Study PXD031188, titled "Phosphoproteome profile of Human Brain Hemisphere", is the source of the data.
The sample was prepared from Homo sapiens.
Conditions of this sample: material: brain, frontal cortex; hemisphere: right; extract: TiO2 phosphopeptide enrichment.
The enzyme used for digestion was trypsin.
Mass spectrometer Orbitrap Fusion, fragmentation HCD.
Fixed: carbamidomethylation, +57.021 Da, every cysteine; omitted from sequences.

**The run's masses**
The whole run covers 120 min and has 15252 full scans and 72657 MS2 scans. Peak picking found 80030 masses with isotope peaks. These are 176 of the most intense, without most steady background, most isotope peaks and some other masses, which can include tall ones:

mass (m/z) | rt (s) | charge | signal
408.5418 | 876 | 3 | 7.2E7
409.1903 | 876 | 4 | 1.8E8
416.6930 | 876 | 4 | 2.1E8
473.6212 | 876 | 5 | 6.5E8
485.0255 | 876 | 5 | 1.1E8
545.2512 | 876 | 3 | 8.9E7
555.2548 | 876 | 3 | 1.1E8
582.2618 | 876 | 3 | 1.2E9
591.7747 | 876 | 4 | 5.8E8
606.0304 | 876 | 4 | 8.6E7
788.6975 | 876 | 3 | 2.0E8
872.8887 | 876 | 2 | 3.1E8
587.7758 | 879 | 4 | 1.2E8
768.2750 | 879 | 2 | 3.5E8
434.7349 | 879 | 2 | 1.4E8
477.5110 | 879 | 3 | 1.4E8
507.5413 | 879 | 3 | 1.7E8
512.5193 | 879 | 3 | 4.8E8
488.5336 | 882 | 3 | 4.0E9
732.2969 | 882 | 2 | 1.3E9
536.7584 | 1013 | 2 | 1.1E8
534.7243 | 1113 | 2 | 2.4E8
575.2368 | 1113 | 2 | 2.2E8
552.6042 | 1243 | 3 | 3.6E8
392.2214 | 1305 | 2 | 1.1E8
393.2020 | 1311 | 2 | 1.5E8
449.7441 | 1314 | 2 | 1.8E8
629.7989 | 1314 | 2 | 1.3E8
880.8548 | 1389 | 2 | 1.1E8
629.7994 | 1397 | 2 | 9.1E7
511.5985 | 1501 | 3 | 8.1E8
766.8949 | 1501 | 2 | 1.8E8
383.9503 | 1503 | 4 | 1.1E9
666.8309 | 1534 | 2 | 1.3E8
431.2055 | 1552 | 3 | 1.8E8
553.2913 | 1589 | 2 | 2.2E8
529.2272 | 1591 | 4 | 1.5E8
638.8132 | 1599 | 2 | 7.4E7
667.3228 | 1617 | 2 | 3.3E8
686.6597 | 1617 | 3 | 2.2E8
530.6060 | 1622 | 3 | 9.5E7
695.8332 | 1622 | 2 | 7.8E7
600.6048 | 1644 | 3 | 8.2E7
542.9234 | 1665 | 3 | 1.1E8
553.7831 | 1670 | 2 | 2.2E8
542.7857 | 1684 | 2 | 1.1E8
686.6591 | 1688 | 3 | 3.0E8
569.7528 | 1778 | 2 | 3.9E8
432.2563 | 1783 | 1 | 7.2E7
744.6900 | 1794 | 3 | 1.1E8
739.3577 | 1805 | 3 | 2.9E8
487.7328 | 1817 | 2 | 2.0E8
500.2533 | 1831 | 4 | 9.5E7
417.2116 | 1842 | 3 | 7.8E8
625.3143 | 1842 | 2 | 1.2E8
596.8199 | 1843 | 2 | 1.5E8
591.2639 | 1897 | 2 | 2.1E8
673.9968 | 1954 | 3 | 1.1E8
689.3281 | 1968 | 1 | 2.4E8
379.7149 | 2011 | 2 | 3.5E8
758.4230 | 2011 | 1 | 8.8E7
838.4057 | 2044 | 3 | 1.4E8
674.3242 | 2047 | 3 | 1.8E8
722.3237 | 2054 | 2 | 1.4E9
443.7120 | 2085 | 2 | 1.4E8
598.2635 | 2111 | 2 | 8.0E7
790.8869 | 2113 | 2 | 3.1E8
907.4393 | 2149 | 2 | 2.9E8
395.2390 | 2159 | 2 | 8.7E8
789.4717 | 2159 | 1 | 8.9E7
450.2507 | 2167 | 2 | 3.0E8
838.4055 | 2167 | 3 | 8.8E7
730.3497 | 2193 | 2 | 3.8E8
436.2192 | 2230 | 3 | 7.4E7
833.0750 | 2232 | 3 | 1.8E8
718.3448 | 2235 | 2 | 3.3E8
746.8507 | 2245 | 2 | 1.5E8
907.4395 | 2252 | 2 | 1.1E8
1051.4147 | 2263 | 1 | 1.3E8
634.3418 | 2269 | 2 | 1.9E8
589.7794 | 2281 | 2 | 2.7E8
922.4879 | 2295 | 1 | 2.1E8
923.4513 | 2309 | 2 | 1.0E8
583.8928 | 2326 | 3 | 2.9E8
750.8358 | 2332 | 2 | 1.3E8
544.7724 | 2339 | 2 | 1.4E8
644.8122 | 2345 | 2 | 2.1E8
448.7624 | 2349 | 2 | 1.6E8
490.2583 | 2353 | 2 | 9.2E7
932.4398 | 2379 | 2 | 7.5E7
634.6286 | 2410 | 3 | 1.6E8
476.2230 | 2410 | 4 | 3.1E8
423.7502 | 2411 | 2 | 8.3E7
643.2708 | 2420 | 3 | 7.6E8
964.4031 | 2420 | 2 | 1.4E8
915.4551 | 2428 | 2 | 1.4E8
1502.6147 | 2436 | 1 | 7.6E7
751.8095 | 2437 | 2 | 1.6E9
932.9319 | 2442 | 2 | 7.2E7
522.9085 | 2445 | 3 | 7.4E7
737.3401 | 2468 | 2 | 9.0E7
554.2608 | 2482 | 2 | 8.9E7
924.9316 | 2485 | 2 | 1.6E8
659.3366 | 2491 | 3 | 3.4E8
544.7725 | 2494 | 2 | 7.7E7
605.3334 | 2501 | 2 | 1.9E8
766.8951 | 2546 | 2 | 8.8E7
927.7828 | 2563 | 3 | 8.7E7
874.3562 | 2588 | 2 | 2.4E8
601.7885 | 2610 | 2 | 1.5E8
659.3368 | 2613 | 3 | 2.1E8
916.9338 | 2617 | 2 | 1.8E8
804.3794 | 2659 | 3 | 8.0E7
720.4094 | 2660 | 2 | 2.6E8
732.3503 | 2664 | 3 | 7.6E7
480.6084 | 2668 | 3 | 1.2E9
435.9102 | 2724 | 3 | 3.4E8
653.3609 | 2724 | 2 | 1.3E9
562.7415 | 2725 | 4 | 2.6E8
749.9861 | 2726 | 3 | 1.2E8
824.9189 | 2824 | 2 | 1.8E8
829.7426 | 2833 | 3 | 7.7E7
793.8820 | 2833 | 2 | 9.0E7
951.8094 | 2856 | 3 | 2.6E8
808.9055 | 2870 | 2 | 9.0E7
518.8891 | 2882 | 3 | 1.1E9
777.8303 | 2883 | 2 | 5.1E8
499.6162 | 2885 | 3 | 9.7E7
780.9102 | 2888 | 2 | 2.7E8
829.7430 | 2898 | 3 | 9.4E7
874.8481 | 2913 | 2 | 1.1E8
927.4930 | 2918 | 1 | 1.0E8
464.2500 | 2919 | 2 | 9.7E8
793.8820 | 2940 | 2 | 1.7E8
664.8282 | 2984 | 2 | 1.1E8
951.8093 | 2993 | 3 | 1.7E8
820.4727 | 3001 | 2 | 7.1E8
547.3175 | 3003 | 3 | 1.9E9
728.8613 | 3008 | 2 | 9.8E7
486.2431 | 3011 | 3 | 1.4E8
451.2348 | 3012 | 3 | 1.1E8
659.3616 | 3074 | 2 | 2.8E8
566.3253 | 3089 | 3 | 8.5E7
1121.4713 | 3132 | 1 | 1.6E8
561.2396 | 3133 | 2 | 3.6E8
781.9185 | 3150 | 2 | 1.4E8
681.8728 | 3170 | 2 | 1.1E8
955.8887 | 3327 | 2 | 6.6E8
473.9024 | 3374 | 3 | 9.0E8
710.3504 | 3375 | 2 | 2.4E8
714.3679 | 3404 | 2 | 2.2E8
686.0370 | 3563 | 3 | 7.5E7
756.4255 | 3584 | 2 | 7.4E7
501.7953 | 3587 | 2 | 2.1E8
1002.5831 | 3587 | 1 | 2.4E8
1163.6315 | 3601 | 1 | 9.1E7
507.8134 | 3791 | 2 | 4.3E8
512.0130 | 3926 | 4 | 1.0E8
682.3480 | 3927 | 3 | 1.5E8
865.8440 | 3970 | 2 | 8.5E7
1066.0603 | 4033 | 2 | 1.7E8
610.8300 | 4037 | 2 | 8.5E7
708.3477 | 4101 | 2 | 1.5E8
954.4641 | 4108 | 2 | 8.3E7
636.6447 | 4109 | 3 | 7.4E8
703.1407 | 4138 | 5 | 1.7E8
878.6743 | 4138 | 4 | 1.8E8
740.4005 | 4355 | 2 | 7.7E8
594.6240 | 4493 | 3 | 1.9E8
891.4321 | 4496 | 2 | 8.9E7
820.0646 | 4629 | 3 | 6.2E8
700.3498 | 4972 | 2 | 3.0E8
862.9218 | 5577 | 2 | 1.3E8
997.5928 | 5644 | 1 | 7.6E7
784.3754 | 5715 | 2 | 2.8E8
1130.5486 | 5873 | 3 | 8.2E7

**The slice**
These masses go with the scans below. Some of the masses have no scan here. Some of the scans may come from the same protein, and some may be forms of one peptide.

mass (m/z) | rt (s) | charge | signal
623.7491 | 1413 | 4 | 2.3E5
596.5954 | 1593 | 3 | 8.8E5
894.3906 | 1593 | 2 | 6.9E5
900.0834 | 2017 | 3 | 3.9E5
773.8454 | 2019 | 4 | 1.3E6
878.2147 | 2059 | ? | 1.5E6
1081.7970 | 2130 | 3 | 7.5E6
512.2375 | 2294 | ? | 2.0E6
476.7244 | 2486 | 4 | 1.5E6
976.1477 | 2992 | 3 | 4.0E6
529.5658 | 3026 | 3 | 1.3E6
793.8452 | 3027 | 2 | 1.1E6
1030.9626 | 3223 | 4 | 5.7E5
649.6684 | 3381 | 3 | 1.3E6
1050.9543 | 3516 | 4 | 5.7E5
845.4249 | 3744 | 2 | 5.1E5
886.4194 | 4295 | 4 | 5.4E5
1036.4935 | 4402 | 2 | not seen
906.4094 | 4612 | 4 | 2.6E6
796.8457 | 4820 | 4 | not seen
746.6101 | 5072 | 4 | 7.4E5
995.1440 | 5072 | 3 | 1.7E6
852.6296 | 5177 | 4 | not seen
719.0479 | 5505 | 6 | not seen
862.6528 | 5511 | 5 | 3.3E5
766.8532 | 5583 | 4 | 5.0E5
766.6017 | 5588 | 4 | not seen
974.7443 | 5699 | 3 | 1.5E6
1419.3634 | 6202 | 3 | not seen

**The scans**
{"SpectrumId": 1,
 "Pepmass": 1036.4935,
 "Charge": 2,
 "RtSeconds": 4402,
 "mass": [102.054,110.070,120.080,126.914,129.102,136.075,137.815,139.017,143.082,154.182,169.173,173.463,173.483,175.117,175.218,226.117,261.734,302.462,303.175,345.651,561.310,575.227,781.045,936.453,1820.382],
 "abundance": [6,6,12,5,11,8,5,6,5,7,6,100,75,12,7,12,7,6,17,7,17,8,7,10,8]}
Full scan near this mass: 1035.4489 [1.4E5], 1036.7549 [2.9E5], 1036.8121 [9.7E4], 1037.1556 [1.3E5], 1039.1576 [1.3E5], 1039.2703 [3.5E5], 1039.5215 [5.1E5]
Match: no peptide assigned

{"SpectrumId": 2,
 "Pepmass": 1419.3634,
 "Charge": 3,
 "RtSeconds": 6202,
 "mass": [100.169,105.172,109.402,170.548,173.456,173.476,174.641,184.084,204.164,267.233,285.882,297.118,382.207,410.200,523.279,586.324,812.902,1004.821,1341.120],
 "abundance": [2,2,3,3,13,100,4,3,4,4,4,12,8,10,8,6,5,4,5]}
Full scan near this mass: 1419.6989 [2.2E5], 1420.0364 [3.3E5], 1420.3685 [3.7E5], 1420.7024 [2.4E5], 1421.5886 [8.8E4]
Match: [-17.0265]-QGQIIYNWQGAQSTQDEVAASAILTAQLDEELGGTPVQSR, 60%
Peak annotations: 297.118 [b3] | 382.207 [a4] | 410.200 [b4] | 523.279 [b5] | 586.324 [y5]

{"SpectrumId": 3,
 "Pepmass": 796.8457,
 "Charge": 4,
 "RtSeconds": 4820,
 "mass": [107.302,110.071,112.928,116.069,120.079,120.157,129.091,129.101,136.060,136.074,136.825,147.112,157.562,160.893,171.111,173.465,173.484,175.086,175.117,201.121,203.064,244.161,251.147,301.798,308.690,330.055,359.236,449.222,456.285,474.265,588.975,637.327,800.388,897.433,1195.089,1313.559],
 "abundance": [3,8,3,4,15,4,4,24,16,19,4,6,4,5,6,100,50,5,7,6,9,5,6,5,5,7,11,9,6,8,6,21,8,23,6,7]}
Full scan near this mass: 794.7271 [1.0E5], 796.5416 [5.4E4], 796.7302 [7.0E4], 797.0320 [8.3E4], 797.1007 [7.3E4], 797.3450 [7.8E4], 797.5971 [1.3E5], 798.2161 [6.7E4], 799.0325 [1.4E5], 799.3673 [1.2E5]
Match: SDDS[+79.9663]KSSS[+79.9663]PELVTHLKWDDPYYDIAR, 20%; alternatively SDDSKSS[+79.9663]S[+79.9663]PELVTHLKWDDPYYDIAR, 15%; alternatively SDDSKS[+79.9663]SS[+79.9663]PELVTHLKWDDPYYDIAR, 15%; alternatively SDDSKSSS[+79.9663]PELVT[+79.9663]HLKWDDPYYDIAR, 10%
Peak annotations (top candidate): 110.071 [imm H] | 136.074 [imm Y] | 175.117 [y1] | 203.064 [b2] | 359.236 [y3] | 449.222 [y7++] | 474.265 [y4] | 637.327 [y5] | 800.388 [y6] | 897.433 [y7] | 1313.559 [y10]

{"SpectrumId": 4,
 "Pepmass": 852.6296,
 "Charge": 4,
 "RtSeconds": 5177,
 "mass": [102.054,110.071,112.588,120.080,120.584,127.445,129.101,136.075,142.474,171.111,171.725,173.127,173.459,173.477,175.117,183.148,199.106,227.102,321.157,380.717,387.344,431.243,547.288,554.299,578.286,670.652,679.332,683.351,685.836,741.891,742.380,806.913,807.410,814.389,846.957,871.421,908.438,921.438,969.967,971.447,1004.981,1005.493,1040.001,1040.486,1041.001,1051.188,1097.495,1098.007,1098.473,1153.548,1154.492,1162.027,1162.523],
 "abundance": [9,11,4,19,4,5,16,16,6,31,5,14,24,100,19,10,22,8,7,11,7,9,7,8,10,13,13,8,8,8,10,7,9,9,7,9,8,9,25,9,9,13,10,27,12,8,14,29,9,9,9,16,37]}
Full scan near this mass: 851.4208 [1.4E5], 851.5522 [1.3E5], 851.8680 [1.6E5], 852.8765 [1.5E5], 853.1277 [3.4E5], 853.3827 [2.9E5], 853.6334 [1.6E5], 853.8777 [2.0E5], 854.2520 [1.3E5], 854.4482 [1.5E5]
Match: TPPSNLS[+79.9663]PIEDAS[+79.9663]PTEELRQAAEMEELHR, 70%; alternatively TPPS[+79.9663]NLSPIEDAS[+79.9663]PTEELRQAAEMEELHR, 15%
Peak annotations (top candidate): 102.054 [imm E] | 110.071 [imm H] | 171.111 [a2] | 175.117 [y1] | 199.106 [b2] | 554.299 [y4] | 679.332 [b7-H3PO4] | 683.351 [y5] | 814.389 [y6] | 921.438 [y15++] | 969.967 [y16++] | 1040.001 [y18-H3PO4++] | 1097.495 [y19-H3PO4++] | 1098.473 [b10-H2O] | 1162.027 [y20-H3PO4++] | 1162.523 [y20-H3PO4++ isotope]

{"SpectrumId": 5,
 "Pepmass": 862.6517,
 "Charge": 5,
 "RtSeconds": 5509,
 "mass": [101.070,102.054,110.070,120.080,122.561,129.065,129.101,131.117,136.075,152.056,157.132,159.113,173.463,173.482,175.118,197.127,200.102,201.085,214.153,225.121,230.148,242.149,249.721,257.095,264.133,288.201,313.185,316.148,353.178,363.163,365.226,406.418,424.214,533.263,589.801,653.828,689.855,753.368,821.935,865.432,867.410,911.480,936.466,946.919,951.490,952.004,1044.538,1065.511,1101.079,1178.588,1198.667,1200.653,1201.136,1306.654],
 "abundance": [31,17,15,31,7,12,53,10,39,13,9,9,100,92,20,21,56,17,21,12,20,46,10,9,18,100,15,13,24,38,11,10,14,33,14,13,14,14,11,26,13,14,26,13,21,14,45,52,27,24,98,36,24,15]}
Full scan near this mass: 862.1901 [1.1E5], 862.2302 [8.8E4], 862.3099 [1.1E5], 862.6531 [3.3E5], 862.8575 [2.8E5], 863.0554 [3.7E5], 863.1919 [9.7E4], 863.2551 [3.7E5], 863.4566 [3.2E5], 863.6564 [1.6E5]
Match: KVHEEEIAELQAQIQYAQISVEMDVTKPDLSAALKDIR, 90%
Peak annotations: 101.070 [imm Q] | 102.054 [imm E] | 110.070 [imm H] | 136.075 [imm Y] | 175.118 [y1] | 200.102 [int(QA)] | 201.085 [int(AE)] | 214.153 [int(LQ-CO)] | 230.148 [int(TK)] | 242.149 [int(LQ)] | 288.201 [y2] | 313.185 [int(LQA)] | 316.148 [int(SVE)] | 363.163 [int(QYA)] | 365.226 [b3] | 424.214 [b7-H2O++] | 533.263 [b9++] | 589.801 [b10++] | 653.828 [b11++] | 753.368 [b13++] | 865.432 [b7] | 936.466 [b8] | 951.490 [y17++] | 1044.538 [y19++] | 1065.511 [b9] | 1101.079 [y20++] | 1178.588 [b10] | 1198.667 [y11] | 1200.653 [y22++] | 1306.654 [b11]

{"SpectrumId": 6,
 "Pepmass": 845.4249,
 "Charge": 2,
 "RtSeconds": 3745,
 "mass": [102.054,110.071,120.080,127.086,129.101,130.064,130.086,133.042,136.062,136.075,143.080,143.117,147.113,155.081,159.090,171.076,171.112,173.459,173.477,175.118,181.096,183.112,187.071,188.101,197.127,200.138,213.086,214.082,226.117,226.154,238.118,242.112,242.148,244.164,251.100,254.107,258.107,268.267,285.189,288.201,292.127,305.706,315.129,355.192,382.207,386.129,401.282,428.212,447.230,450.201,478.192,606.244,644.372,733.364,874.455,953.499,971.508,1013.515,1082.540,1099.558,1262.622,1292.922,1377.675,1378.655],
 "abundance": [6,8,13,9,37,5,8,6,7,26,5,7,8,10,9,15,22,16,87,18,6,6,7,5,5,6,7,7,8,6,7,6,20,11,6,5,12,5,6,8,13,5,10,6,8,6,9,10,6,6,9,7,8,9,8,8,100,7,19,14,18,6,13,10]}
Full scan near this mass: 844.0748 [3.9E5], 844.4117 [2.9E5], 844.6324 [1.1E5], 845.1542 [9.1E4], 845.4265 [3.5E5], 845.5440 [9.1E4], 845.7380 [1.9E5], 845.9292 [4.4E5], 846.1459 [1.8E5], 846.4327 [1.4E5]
Match: IGAADYQPTEQDILR, 99%
Peak annotations: 102.054 [imm E] | 136.075 [imm Y] | 143.117 [a2] | 171.112 [b2] | 175.118 [y1] | 242.148 [b3] | 258.107 [int(AAD)] | 288.201 [y2] | 315.129 [int(GAAD)] | 401.282 [y3] | 428.212 [b5] | 478.192 [int(ADYQ)] | 644.372 [y5] | 874.455 [y7] | 953.499 [y8-H2O] | 971.508 [y8] | 1082.540 [y9-NH3] | 1099.558 [y9] | 1262.622 [y10]

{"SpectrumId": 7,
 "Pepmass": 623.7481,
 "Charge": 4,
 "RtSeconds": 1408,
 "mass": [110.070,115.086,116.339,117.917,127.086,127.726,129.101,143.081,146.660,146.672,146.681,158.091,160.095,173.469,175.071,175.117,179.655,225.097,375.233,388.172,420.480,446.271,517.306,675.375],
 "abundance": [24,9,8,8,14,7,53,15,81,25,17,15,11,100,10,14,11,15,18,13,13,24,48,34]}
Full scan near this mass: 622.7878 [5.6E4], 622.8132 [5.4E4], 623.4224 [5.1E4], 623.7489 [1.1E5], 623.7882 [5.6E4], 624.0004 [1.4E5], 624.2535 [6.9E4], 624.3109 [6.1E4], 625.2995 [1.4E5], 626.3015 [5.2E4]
Match: unidentified

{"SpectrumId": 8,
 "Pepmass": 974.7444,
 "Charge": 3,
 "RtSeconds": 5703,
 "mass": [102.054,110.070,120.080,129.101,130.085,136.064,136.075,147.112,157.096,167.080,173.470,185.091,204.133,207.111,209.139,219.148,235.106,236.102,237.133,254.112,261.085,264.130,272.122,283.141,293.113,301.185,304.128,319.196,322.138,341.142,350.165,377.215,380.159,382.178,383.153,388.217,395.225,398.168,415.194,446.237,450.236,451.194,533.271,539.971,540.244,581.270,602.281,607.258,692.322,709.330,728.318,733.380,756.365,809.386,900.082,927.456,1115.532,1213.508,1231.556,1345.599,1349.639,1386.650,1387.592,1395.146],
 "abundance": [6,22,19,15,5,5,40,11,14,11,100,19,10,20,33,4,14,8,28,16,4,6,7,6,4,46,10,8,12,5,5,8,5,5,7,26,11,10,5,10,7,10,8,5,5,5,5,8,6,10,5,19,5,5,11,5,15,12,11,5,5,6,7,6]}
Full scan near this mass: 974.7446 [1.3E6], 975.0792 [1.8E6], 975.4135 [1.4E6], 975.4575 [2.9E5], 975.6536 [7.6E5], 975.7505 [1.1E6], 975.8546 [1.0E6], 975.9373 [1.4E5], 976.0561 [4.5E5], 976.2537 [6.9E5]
Match: AYSYFASSSPPLS[+79.9663]PSSPSES[+79.9663]PTFSPGK, 30%; alternatively AYSYFASSS[+79.9663]PPLSPSSPSES[+79.9663]PTFSPGK, 20%; alternatively AYSYFAS[+79.9663]SSPPLSPSSPSES[+79.9663]PTFSPGK, 10%; alternatively AYSYFASS[+79.9663]SPPLSPSSPSES[+79.9663]PTFSPGK, 5%
Peak annotations (top candidate): 102.054 [imm E] | 120.080 [imm F] | 129.101 [y1-H2O] | 130.085 [y1-NH3] | 136.075 [imm Y] | 147.112 [y1] | 204.133 [y2] | 207.111 [a2] | 235.106 [b2] | 254.112 [int(SSP-H2O)] | 272.122 [int(SSP)] | 301.185 [y3] | 304.128 [b3-H2O] | 322.138 [b3] | 380.159 [int(SYF-H2O)] | 388.217 [y4] | 395.225 [int(SPPL)] | 398.168 [int(SYF)] | 607.258 [y11++] | 733.380 [y7] | 1115.532 [y11-H3PO4] | 1213.508 [y11] | 1386.650 [y14-H3PO4]

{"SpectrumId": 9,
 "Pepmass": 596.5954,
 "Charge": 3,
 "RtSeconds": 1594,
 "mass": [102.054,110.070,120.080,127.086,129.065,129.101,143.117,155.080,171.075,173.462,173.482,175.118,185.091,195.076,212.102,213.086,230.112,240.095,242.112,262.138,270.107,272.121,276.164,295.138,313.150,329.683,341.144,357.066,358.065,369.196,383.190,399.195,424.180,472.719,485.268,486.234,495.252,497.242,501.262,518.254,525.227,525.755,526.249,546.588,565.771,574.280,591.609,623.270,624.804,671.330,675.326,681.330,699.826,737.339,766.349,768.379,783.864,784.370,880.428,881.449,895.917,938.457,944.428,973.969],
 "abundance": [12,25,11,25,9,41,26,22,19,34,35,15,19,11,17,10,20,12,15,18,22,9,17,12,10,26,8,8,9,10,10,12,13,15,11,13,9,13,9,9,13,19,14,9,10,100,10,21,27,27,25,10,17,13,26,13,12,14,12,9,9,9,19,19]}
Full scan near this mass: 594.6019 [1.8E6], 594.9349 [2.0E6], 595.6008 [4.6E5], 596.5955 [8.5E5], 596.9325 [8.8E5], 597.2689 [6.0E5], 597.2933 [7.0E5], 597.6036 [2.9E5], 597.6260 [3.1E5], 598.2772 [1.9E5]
Match: [-17.0265]-QASATTPGHES[+79.9663]PRETR, 99%
Peak annotations: 102.054 [imm E] | 110.070 [imm H] | 155.080 [a2] | 175.118 [y1] | 212.102 [int(ASA-H2O)] | 230.112 [int(ASA)] | 242.112 [a3] | 270.107 [b3] | 276.164 [y2] | 313.150 [a4] | 329.683 [y5++] | 341.144 [b4] | 424.180 [b5-H2O] | 497.242 [y8-H3PO4++] | 525.227 [b6-H2O] | 525.755 [y9-H3PO4++] | 574.280 [y10-H3PO4++] | 623.270 [y10++] | 624.804 [y11-H3PO4++] | 675.326 [y12-H3PO4++]

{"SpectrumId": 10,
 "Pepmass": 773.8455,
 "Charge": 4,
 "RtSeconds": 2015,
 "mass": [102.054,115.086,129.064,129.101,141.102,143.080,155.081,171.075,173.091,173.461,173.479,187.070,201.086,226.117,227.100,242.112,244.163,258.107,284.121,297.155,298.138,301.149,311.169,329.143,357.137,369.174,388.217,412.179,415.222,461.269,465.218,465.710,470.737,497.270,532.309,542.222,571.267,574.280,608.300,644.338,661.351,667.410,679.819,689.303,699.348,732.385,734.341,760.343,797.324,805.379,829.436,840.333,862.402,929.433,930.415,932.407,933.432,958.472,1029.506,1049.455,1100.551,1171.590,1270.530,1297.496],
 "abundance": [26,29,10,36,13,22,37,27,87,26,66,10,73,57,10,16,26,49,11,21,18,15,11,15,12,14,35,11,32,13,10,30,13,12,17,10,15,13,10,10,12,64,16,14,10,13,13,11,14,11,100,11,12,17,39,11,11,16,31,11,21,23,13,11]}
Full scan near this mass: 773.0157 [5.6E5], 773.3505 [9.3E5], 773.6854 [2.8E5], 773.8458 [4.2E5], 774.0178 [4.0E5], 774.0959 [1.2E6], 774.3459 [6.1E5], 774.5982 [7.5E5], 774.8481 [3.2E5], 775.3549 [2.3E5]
Match: AEGAATEEEGTPKES[+79.9663]EPQAAAEPAEAKEGK, 75%; alternatively AEGAATEEEGT[+79.9663]PKESEPQAAAEPAEAKEGK, 10%
Peak annotations (top candidate): 102.054 [imm E] | 129.101 [y1-H2O] | 173.091 [a2] | 201.086 [b2] | 258.107 [b3] | 297.155 [int(PQA)] | 298.138 [int(AEP)] | 301.149 [a4] | 329.143 [b4] | 369.174 [int(AAEP)] | 415.222 [y8++] | 461.269 [y4] | 470.737 [y9-H2O++] | 497.270 [int(PAEAK)] | 532.309 [y5] | 661.351 [y6] | 732.385 [y7] | 829.436 [y8] | 862.402 [y17-H3PO4++] | 958.472 [y9] | 1029.506 [y10] | 1100.551 [y11] | 1171.590 [y12]

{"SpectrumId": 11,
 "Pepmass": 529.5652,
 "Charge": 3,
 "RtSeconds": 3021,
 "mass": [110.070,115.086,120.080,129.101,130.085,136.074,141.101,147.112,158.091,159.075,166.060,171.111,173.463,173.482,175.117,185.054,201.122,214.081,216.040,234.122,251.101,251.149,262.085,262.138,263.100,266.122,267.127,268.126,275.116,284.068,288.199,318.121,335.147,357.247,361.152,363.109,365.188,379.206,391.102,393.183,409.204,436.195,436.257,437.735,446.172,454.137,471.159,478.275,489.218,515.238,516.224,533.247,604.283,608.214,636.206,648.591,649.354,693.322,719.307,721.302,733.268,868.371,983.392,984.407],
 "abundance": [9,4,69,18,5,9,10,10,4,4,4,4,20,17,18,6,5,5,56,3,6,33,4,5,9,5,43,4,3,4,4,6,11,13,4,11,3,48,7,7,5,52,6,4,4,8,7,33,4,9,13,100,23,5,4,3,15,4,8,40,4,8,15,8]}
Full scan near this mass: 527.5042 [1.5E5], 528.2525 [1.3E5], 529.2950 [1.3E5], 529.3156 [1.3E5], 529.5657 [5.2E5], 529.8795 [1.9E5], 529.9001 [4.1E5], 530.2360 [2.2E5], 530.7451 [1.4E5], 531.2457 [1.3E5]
Match: LHQVY[+79.9663]FDAPTCR, 99%
Peak annotations: 110.070 [imm H] | 120.080 [imm F] | 136.074 [imm Y] | 158.091 [y1-NH3] | 175.117 [y1] | 216.040 [imm Y(ph)] | 251.149 [b2] | 262.085 [int(TC)] | 263.100 [int(FD)] | 266.122 [int(HQ)] | 267.127 [y4++] | 318.121 [y2-NH3] | 335.147 [y2] | 361.152 [b5++] | 363.109 [int(Y[+79.9663]F-CO)] | 365.188 [int(HQV)] | 379.206 [b3] | 391.102 [int(Y[+79.9663]F)] | 436.195 [y3] | 471.159 [int(QVY[+79.9663])] | 478.275 [b4] | 515.238 [y4-H2O] | 516.224 [y4-NH3] | 533.247 [y4] | 604.283 [y5] | 608.214 [int(HQVY[+79.9663])] | 719.307 [y6] | 721.302 [b5] | 868.371 [b6] | 983.392 [b7]

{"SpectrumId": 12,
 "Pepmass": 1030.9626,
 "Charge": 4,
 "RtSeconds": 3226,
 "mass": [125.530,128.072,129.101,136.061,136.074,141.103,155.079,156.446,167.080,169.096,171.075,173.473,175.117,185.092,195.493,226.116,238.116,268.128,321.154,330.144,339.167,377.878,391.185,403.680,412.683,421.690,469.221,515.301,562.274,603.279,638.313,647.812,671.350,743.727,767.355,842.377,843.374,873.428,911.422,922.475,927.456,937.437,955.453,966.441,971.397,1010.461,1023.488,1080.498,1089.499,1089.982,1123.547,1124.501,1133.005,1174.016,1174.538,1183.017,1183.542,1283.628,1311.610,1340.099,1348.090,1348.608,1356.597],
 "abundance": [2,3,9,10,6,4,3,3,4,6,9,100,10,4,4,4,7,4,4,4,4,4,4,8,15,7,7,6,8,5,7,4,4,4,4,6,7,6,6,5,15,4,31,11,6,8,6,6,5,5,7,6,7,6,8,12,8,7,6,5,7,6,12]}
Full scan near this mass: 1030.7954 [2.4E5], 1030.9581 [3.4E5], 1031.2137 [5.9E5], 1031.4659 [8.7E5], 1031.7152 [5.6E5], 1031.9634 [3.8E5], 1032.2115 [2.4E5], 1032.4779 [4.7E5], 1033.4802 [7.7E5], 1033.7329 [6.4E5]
Match: SRGEHSSTLPASTPSYTSGTSPTSLSSLEEDSDSS[+79.9663]PSRR, 65%; alternatively SRGEHSSTLPASTPSYTSGTSPTSLSSLEEDSDS[+79.9663]SPSRR, 10%
Peak annotations (top candidate): 136.074 [imm Y] | 175.117 [y1] | 412.683 [b8-H2O++] | 421.690 [b8++] | 469.221 [b9-H2O++] | 515.301 [y4] | 562.274 [b11++] | 671.350 [y6-H3PO4] | 842.377 [b8] | 927.456 [a9] | 937.437 [b9-H2O] | 955.453 [b9] | 966.441 [y18-H3PO4++] | 971.397 [y8] | 1123.547 [b11] | 1183.017 [y23-H3PO4++] | 1283.628 [a13] | 1311.610 [b13] | 1356.597 [y26-H3PO4++]

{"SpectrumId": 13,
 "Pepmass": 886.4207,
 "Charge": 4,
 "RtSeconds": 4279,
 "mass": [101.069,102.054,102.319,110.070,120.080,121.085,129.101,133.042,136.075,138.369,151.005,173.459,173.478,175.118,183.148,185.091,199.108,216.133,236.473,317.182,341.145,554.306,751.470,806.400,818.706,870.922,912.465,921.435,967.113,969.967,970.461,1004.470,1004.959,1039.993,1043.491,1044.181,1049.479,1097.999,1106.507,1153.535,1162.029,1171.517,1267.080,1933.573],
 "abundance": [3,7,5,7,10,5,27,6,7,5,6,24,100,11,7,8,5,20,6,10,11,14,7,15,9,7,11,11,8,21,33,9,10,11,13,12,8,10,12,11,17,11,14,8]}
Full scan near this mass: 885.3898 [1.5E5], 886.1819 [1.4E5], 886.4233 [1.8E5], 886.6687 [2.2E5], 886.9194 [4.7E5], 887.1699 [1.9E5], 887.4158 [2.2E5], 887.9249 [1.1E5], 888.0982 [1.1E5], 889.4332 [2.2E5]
Match: SKTPPSNLSPIEDAS[+79.9663]PTEELRQAAEMEELHR, 90%
Peak annotations: 101.069 [imm Q] | 102.054 [imm E] | 110.070 [imm H] | 175.118 [y1] | 199.108 [b2-NH3] | 216.133 [b2] | 317.182 [b3] | 554.306 [y4] | 806.400 [y13++] | 870.922 [y14++] | 912.465 [b9] | 921.435 [y15++] | 969.967 [y16++] | 970.461 [y16++ isotope] | 1004.470 [y17-H3PO4++] | 1039.993 [y18-H3PO4++] | 1162.029 [y20-H3PO4++] | 1267.080 [y22-H3PO4++]

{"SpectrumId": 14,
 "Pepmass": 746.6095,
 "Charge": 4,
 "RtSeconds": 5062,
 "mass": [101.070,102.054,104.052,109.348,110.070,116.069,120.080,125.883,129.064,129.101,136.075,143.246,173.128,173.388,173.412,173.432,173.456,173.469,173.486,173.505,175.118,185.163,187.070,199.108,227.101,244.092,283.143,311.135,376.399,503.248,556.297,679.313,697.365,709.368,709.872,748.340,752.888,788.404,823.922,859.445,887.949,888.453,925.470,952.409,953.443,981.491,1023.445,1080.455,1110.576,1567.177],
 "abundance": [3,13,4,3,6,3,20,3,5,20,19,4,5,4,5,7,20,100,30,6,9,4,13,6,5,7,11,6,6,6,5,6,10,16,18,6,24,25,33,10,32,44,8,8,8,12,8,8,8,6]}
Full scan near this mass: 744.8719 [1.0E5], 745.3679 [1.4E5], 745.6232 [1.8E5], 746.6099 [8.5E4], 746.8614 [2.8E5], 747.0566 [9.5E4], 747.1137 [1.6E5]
Match: RLS[+79.9663]LESEGAGEGAAASPELSALEEAFRR, 90%
Peak annotations: 102.054 [imm E] | 120.080 [imm F] | 175.118 [y1] | 244.092 [int(GEG)] | 679.313 [b5] | 709.368 [y12++] | 709.872 [y12++ isotope] | 748.340 [b6-H2O] | 752.888 [y13++] | 788.404 [y14++] | 823.922 [y15++] | 859.445 [y16++] | 887.949 [y17++] | 888.453 [y17++ isotope] | 925.470 [b9-H3PO4] | 952.409 [b8] | 1023.445 [b9] | 1080.455 [b10]

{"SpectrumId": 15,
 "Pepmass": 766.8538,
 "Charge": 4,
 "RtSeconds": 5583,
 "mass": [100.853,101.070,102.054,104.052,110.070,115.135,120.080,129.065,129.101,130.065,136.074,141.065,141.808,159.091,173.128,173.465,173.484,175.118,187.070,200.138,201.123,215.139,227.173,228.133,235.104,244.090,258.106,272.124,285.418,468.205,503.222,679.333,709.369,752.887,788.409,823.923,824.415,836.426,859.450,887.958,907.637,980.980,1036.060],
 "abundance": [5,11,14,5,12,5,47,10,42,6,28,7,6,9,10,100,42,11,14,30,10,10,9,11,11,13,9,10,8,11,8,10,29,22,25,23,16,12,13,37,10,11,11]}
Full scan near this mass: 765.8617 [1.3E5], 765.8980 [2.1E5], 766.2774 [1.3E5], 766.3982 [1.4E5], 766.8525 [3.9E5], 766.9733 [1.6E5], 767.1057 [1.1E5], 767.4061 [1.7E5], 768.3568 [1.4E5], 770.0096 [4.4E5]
Match: RLS[+79.9663]LES[+79.9663]EGAGEGAAASPELSALEEAFRR selected as M+1, 90%
Peak annotations: 102.054 [imm E] | 120.080 [imm F] | 175.118 [y1] | 244.090 [int(GEG)] | 258.106 [int(EGA)] | 503.222 [b9-H3PO4++] | 709.369 [y12++] | 752.887 [y13++] | 788.409 [y14++] | 823.923 [y15++] | 859.450 [y16++] | 887.958 [y17++] | 980.980 [y19++]

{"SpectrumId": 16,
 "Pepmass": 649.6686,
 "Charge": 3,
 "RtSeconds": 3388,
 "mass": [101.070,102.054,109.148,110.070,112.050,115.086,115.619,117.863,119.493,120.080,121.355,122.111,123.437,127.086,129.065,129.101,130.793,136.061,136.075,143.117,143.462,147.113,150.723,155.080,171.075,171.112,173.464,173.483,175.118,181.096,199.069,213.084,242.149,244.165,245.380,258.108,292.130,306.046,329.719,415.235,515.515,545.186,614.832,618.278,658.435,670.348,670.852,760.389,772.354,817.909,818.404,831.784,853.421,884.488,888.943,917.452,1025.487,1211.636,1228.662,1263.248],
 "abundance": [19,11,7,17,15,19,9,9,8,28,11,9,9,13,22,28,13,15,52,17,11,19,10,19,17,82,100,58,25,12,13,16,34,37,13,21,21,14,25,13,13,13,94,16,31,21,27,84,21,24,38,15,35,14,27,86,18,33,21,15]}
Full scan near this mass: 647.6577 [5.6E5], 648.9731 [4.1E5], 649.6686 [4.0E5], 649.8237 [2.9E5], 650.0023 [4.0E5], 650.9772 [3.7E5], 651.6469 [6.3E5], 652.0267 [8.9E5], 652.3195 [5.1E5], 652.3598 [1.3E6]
Relative to scan 6, this peptide measures about 257.15 Da heavier. Recurring here: that scan's b2, b3 and y1. Shifted by that mass: scan 6's y3 to 658.435 (y5 here), y8 to 1228.662 (y10 here).
Match: IGAADYQPTEQDILRTR, 99%
Peak annotations: 101.070 [imm Q] | 102.054 [imm E] | 129.065 [int(GA)] | 136.075 [imm Y] | 143.117 [a2] | 171.112 [b2] | 175.118 [y1] | 242.149 [b3] | 258.108 [int(EQ)] | 292.130 [int(YQ)] | 329.719 [y5++] | 415.235 [y3-NH3] | 614.832 [y10++] | 658.435 [y5] | 670.348 [y11-NH3++] | 670.852 [y11-NH3++ isotope] | 760.389 [y12++] | 817.909 [y13++] | 818.404 [y13++ isotope] | 853.421 [y14++] | 884.488 [y7-NH3] | 888.943 [y15++] | 917.452 [y16++] | 1211.636 [y10-NH3] | 1228.662 [y10]

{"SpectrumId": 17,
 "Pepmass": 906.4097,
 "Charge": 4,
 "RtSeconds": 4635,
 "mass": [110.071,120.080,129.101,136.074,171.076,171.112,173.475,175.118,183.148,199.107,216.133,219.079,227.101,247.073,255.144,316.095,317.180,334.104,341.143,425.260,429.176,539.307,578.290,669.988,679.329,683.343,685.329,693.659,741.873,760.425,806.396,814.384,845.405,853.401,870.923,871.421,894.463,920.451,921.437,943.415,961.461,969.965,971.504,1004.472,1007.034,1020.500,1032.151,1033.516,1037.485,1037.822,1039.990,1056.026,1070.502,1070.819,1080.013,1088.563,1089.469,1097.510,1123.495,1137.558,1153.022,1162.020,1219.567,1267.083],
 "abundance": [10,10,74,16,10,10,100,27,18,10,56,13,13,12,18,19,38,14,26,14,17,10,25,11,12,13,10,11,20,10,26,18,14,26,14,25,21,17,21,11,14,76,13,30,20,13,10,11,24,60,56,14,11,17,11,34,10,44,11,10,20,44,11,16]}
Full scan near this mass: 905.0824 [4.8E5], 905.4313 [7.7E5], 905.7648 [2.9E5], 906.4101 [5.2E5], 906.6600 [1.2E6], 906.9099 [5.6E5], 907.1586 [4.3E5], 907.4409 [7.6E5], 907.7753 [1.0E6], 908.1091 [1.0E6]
Compared with scan 13, the neutral mass is about 79.96 Da heavier. The peaks in common include scan 13's b2, b3, y1, y13++, y14++, y15++ and y16++.
Match: SKTPPSNLS[+79.9663]PIEDAS[+79.9663]PTEELRQAAEMEELHR, 65%; alternatively SKTPPS[+79.9663]NLSPIEDAS[+79.9663]PTEELRQAAEMEELHR, 30%
Peak annotations (top candidate): 110.071 [imm H] | 175.118 [y1] | 199.107 [b2-NH3] | 216.133 [b2] | 317.180 [b3] | 425.260 [y3] | 683.343 [y5] | 685.329 [y11++] | 741.873 [y12++] | 806.396 [y13++] | 814.384 [y6] | 870.923 [y14++] | 871.421 [y14++ isotope] | 894.463 [b9-H3PO4] | 921.437 [y15++] | 961.461 [y16-NH3++] | 969.965 [y16++] | 1004.472 [y17-H3PO4++] | 1039.990 [y18-H3PO4++] | 1097.510 [y19-H3PO4++] | 1162.020 [y20-H3PO4++]

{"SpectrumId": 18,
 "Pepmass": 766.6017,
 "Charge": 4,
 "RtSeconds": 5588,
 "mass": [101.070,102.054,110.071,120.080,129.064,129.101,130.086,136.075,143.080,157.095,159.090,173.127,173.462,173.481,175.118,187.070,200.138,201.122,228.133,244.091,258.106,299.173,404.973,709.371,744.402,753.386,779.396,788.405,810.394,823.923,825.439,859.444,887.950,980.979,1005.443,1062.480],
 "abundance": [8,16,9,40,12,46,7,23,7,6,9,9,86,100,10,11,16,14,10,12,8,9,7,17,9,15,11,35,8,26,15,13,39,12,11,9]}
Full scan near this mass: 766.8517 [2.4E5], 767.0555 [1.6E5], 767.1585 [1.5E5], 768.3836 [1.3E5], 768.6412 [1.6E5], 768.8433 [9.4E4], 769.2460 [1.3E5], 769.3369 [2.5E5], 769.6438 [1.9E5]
Compared with scan 14, the neutral mass is about 79.97 Da heavier. The peaks in common include that scan's y1, y12++, y14++, y15++, y16++ and y17++.
Match: RLS[+79.9663]LES[+79.9663]EGAGEGAAASPELSALEEAFRR, 90%
Peak annotations: 102.054 [imm E] | 120.080 [imm F] | 175.118 [y1] | 244.091 [int(GEG)] | 258.106 [int(EGA)] | 709.371 [y12++] | 779.396 [y14-H2O++] | 788.405 [y14++] | 823.923 [y15++] | 859.444 [y16++] | 887.950 [y17++] | 980.979 [y19++] | 1005.443 [b9-H3PO4]

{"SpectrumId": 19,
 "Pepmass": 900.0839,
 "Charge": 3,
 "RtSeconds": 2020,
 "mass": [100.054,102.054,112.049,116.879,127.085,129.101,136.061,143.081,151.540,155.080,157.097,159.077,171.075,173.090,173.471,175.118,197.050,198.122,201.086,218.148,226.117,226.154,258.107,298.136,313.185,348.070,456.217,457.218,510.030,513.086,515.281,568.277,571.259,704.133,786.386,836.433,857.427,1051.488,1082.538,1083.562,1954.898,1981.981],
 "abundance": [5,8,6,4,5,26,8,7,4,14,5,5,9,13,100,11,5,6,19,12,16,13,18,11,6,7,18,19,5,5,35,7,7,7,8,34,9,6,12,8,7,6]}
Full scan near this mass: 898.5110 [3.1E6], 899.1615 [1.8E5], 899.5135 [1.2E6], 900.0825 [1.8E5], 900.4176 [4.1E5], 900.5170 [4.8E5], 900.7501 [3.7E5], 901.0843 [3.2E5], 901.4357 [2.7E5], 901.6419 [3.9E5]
Match: AEGAATEEEGTPKESEPQAAAEPAEAK, 90%
Peak annotations: 102.054 [imm E] | 129.101 [y1-H2O] | 173.090 [a2] | 201.086 [b2] | 218.148 [y2] | 258.107 [b3] | 298.136 [int(AEP)] | 515.281 [y5] | 786.386 [y8] | 857.427 [y9] | 1082.538 [y11]

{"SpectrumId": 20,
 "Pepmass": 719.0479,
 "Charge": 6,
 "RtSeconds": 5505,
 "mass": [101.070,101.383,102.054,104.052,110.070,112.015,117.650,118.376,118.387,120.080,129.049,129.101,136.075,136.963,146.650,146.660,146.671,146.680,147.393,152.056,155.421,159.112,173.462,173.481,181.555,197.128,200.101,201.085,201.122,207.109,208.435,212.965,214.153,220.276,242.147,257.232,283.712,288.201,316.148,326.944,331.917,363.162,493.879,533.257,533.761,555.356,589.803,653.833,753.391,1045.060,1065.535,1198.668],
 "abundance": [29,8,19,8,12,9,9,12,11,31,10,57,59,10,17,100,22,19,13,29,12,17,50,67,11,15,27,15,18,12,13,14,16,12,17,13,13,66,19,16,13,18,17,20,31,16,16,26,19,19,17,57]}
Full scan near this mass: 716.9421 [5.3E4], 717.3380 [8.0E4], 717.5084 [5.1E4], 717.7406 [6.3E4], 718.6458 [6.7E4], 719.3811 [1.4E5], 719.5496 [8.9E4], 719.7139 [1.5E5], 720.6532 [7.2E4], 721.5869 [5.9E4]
The same neutral mass as scan 5, at another charge and at about the same time. The peaks in common include scan 5's b9, b9++, b10++, b11++, y2 and y11.
Match: KVHEEEIAELQAQIQYAQISVEMDVTKPDLSAALKDIR, 60%
Peak annotations: 101.070 [imm Q] | 102.054 [imm E] | 104.052 [imm M] | 110.070 [imm H] | 136.075 [imm Y] | 288.201 [y2] | 316.148 [int(SVE)] | 363.162 [int(QYA)] | 533.257 [b9++] | 589.803 [b10++] | 653.833 [b11++] | 753.391 [b13++] | 1065.535 [b9] | 1198.668 [y11]

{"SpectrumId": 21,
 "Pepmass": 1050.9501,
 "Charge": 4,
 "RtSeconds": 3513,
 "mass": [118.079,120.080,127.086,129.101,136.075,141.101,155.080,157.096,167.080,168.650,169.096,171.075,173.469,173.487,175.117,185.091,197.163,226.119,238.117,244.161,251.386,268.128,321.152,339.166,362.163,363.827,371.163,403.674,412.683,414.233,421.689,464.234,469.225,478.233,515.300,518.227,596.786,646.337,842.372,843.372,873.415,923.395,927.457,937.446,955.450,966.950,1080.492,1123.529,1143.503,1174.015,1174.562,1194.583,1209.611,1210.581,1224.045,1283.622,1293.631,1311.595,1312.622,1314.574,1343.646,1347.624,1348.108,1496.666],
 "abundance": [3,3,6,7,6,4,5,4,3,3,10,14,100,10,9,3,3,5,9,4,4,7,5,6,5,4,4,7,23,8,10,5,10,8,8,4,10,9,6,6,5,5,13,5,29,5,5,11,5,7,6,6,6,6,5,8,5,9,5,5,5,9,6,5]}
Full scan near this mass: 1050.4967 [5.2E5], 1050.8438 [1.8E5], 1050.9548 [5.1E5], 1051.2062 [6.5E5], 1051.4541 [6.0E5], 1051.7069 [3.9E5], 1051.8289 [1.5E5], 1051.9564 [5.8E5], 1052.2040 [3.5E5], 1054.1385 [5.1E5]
Match: SRGEHSSTLPAST[+79.9663]PSYTSGTSPTSLSSLEEDSDSS[+79.9663]PSRR, 20%; alternatively SRGEHSSTLPASTPS[+79.9663]YTSGTSPTSLSSLEEDSDSS[+79.9663]PSRR, 5%
Peak annotations (top candidate): 136.075 [imm Y] | 175.117 [y1] | 362.163 [b7-H2O++] | 371.163 [b7++] | 412.683 [b8-H2O++] | 421.689 [b8++] | 469.225 [b9-H2O++] | 478.233 [b9++] | 515.300 [y4] | 596.786 [b12-H2O++] | 842.372 [b8] | 843.372 [b8 isotope] | 873.415 [y8-H3PO4] | 927.457 [a9] | 937.446 [b9-H2O] | 955.450 [b9] | 1123.529 [b11] | 1210.581 [b12] | 1293.631 [b13-H3PO4]

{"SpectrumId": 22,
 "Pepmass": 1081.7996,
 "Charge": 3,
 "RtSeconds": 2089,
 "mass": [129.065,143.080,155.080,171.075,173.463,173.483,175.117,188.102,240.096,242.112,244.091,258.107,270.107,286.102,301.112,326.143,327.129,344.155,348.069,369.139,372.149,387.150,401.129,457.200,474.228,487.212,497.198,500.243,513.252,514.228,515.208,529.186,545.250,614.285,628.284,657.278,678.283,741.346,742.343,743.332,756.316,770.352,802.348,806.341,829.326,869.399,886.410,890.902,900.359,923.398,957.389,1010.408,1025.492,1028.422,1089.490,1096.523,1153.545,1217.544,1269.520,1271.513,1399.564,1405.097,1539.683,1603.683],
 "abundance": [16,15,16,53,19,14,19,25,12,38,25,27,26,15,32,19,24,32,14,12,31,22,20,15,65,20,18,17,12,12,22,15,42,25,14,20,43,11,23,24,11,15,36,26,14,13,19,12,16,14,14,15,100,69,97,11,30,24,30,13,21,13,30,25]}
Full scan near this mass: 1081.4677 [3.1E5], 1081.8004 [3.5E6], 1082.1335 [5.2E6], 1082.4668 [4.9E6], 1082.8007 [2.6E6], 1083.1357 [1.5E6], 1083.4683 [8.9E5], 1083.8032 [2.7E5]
Match: not identified

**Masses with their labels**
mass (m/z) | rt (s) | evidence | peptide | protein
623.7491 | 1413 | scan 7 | unassigned | -
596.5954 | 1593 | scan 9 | [-17.0265]-QASATTPGHES[+79.9663]PRETR | BSN
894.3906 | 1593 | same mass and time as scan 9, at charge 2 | [-17.0265]-QASATTPGHES[+79.9663]PRETR | BSN
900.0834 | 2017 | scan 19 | AEGAATEEEGTPKESEPQAAAEPAEAK | BASP1
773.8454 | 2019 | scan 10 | AEGAATEEEGTPKES[+79.9663]EPQAAAEPAEAKEGK (site uncertain) | BASP1
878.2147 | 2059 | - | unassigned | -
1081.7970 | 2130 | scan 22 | unassigned | -
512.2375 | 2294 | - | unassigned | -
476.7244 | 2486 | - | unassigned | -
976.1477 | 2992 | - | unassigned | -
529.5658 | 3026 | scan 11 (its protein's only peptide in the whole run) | LHQVY[+79.9663]FDAPTCR | SYP (rests on one peptide)
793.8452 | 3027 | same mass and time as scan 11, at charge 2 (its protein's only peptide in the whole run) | LHQVY[+79.9663]FDAPTCR | SYP (rests on one peptide)
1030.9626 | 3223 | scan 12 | SRGEHSSTLPASTPSYTSGTSPTSLSSLEEDSDSS[+79.9663]PSRR (uncertain) | BSN, if the peptide is right
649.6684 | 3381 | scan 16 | IGAADYQPTEQDILRTR | GNAO1
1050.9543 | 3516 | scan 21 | SRGEHSSTLPAST[+79.9663]PSYTSGTSPTSLSSLEEDSDSS[+79.9663]PSRR (only a guess) | BSN, if the peptide is right
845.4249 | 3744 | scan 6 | IGAADYQPTEQDILR | GNAO1
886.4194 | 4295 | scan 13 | SKTPPSNLSPIEDAS[+79.9663]PTEELRQAAEMEELHR | BSN
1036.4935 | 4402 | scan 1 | unassigned | -
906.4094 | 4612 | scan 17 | SKTPPSNLS[+79.9663]PIEDAS[+79.9663]PTEELRQAAEMEELHR (site uncertain) | BSN
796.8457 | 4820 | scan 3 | SDDS[+79.9663]KSSS[+79.9663]PELVTHLKWDDPYYDIAR (only a guess) | ARHGAP1, if the peptide is right
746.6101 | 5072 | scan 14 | RLS[+79.9663]LESEGAGEGAAASPELSALEEAFRR | TPPP
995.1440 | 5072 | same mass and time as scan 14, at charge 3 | RLS[+79.9663]LESEGAGEGAAASPELSALEEAFRR | TPPP
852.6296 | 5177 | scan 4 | TPPSNLS[+79.9663]PIEDAS[+79.9663]PTEELRQAAEMEELHR (site uncertain) | BSN (or a close relative)
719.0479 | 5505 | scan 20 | KVHEEEIAELQAQIQYAQISVEMDVTKPDLSAALKDIR (uncertain) | NEFL, if the peptide is right
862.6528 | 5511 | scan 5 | KVHEEEIAELQAQIQYAQISVEMDVTKPDLSAALKDIR | NEFL
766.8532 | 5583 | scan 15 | RLS[+79.9663]LES[+79.9663]EGAGEGAAASPELSALEEAFRR selected as M+1 | TPPP
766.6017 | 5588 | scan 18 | RLS[+79.9663]LES[+79.9663]EGAGEGAAASPELSALEEAFRR | TPPP
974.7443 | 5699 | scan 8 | AYSYFASSSPPLS[+79.9663]PSSPSES[+79.9663]PTFSPGK (only a guess) | BSN, if the peptide is right
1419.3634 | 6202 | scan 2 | [-17.0265]-QGQIIYNWQGAQSTQDEVAASAILTAQLDEELGGTPVQSR (uncertain) | GSN, if the peptide is right

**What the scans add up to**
- Scans 4, 9, 13 and 17: 3 peptides of Protein bassoon (BSN, Q9UPA5). These scans cover residues 98-113 and 1090-1120 of its 3926 residues. 1 of the peptides could also come from a close relative. Scans 8, 12 and 21 may belong here too.
- Scans 6 and 16: 2 peptides of Guanine nucleotide-binding protein G(o) subunit alpha (GNAO1, P09471). These scans cover residues 163-179 of its 354 residues.
- Scans 10 and 19: 2 peptides of Brain acid soluble protein 1 (BASP1, P80723). These scans cover residues 26-55 of its 227 residues.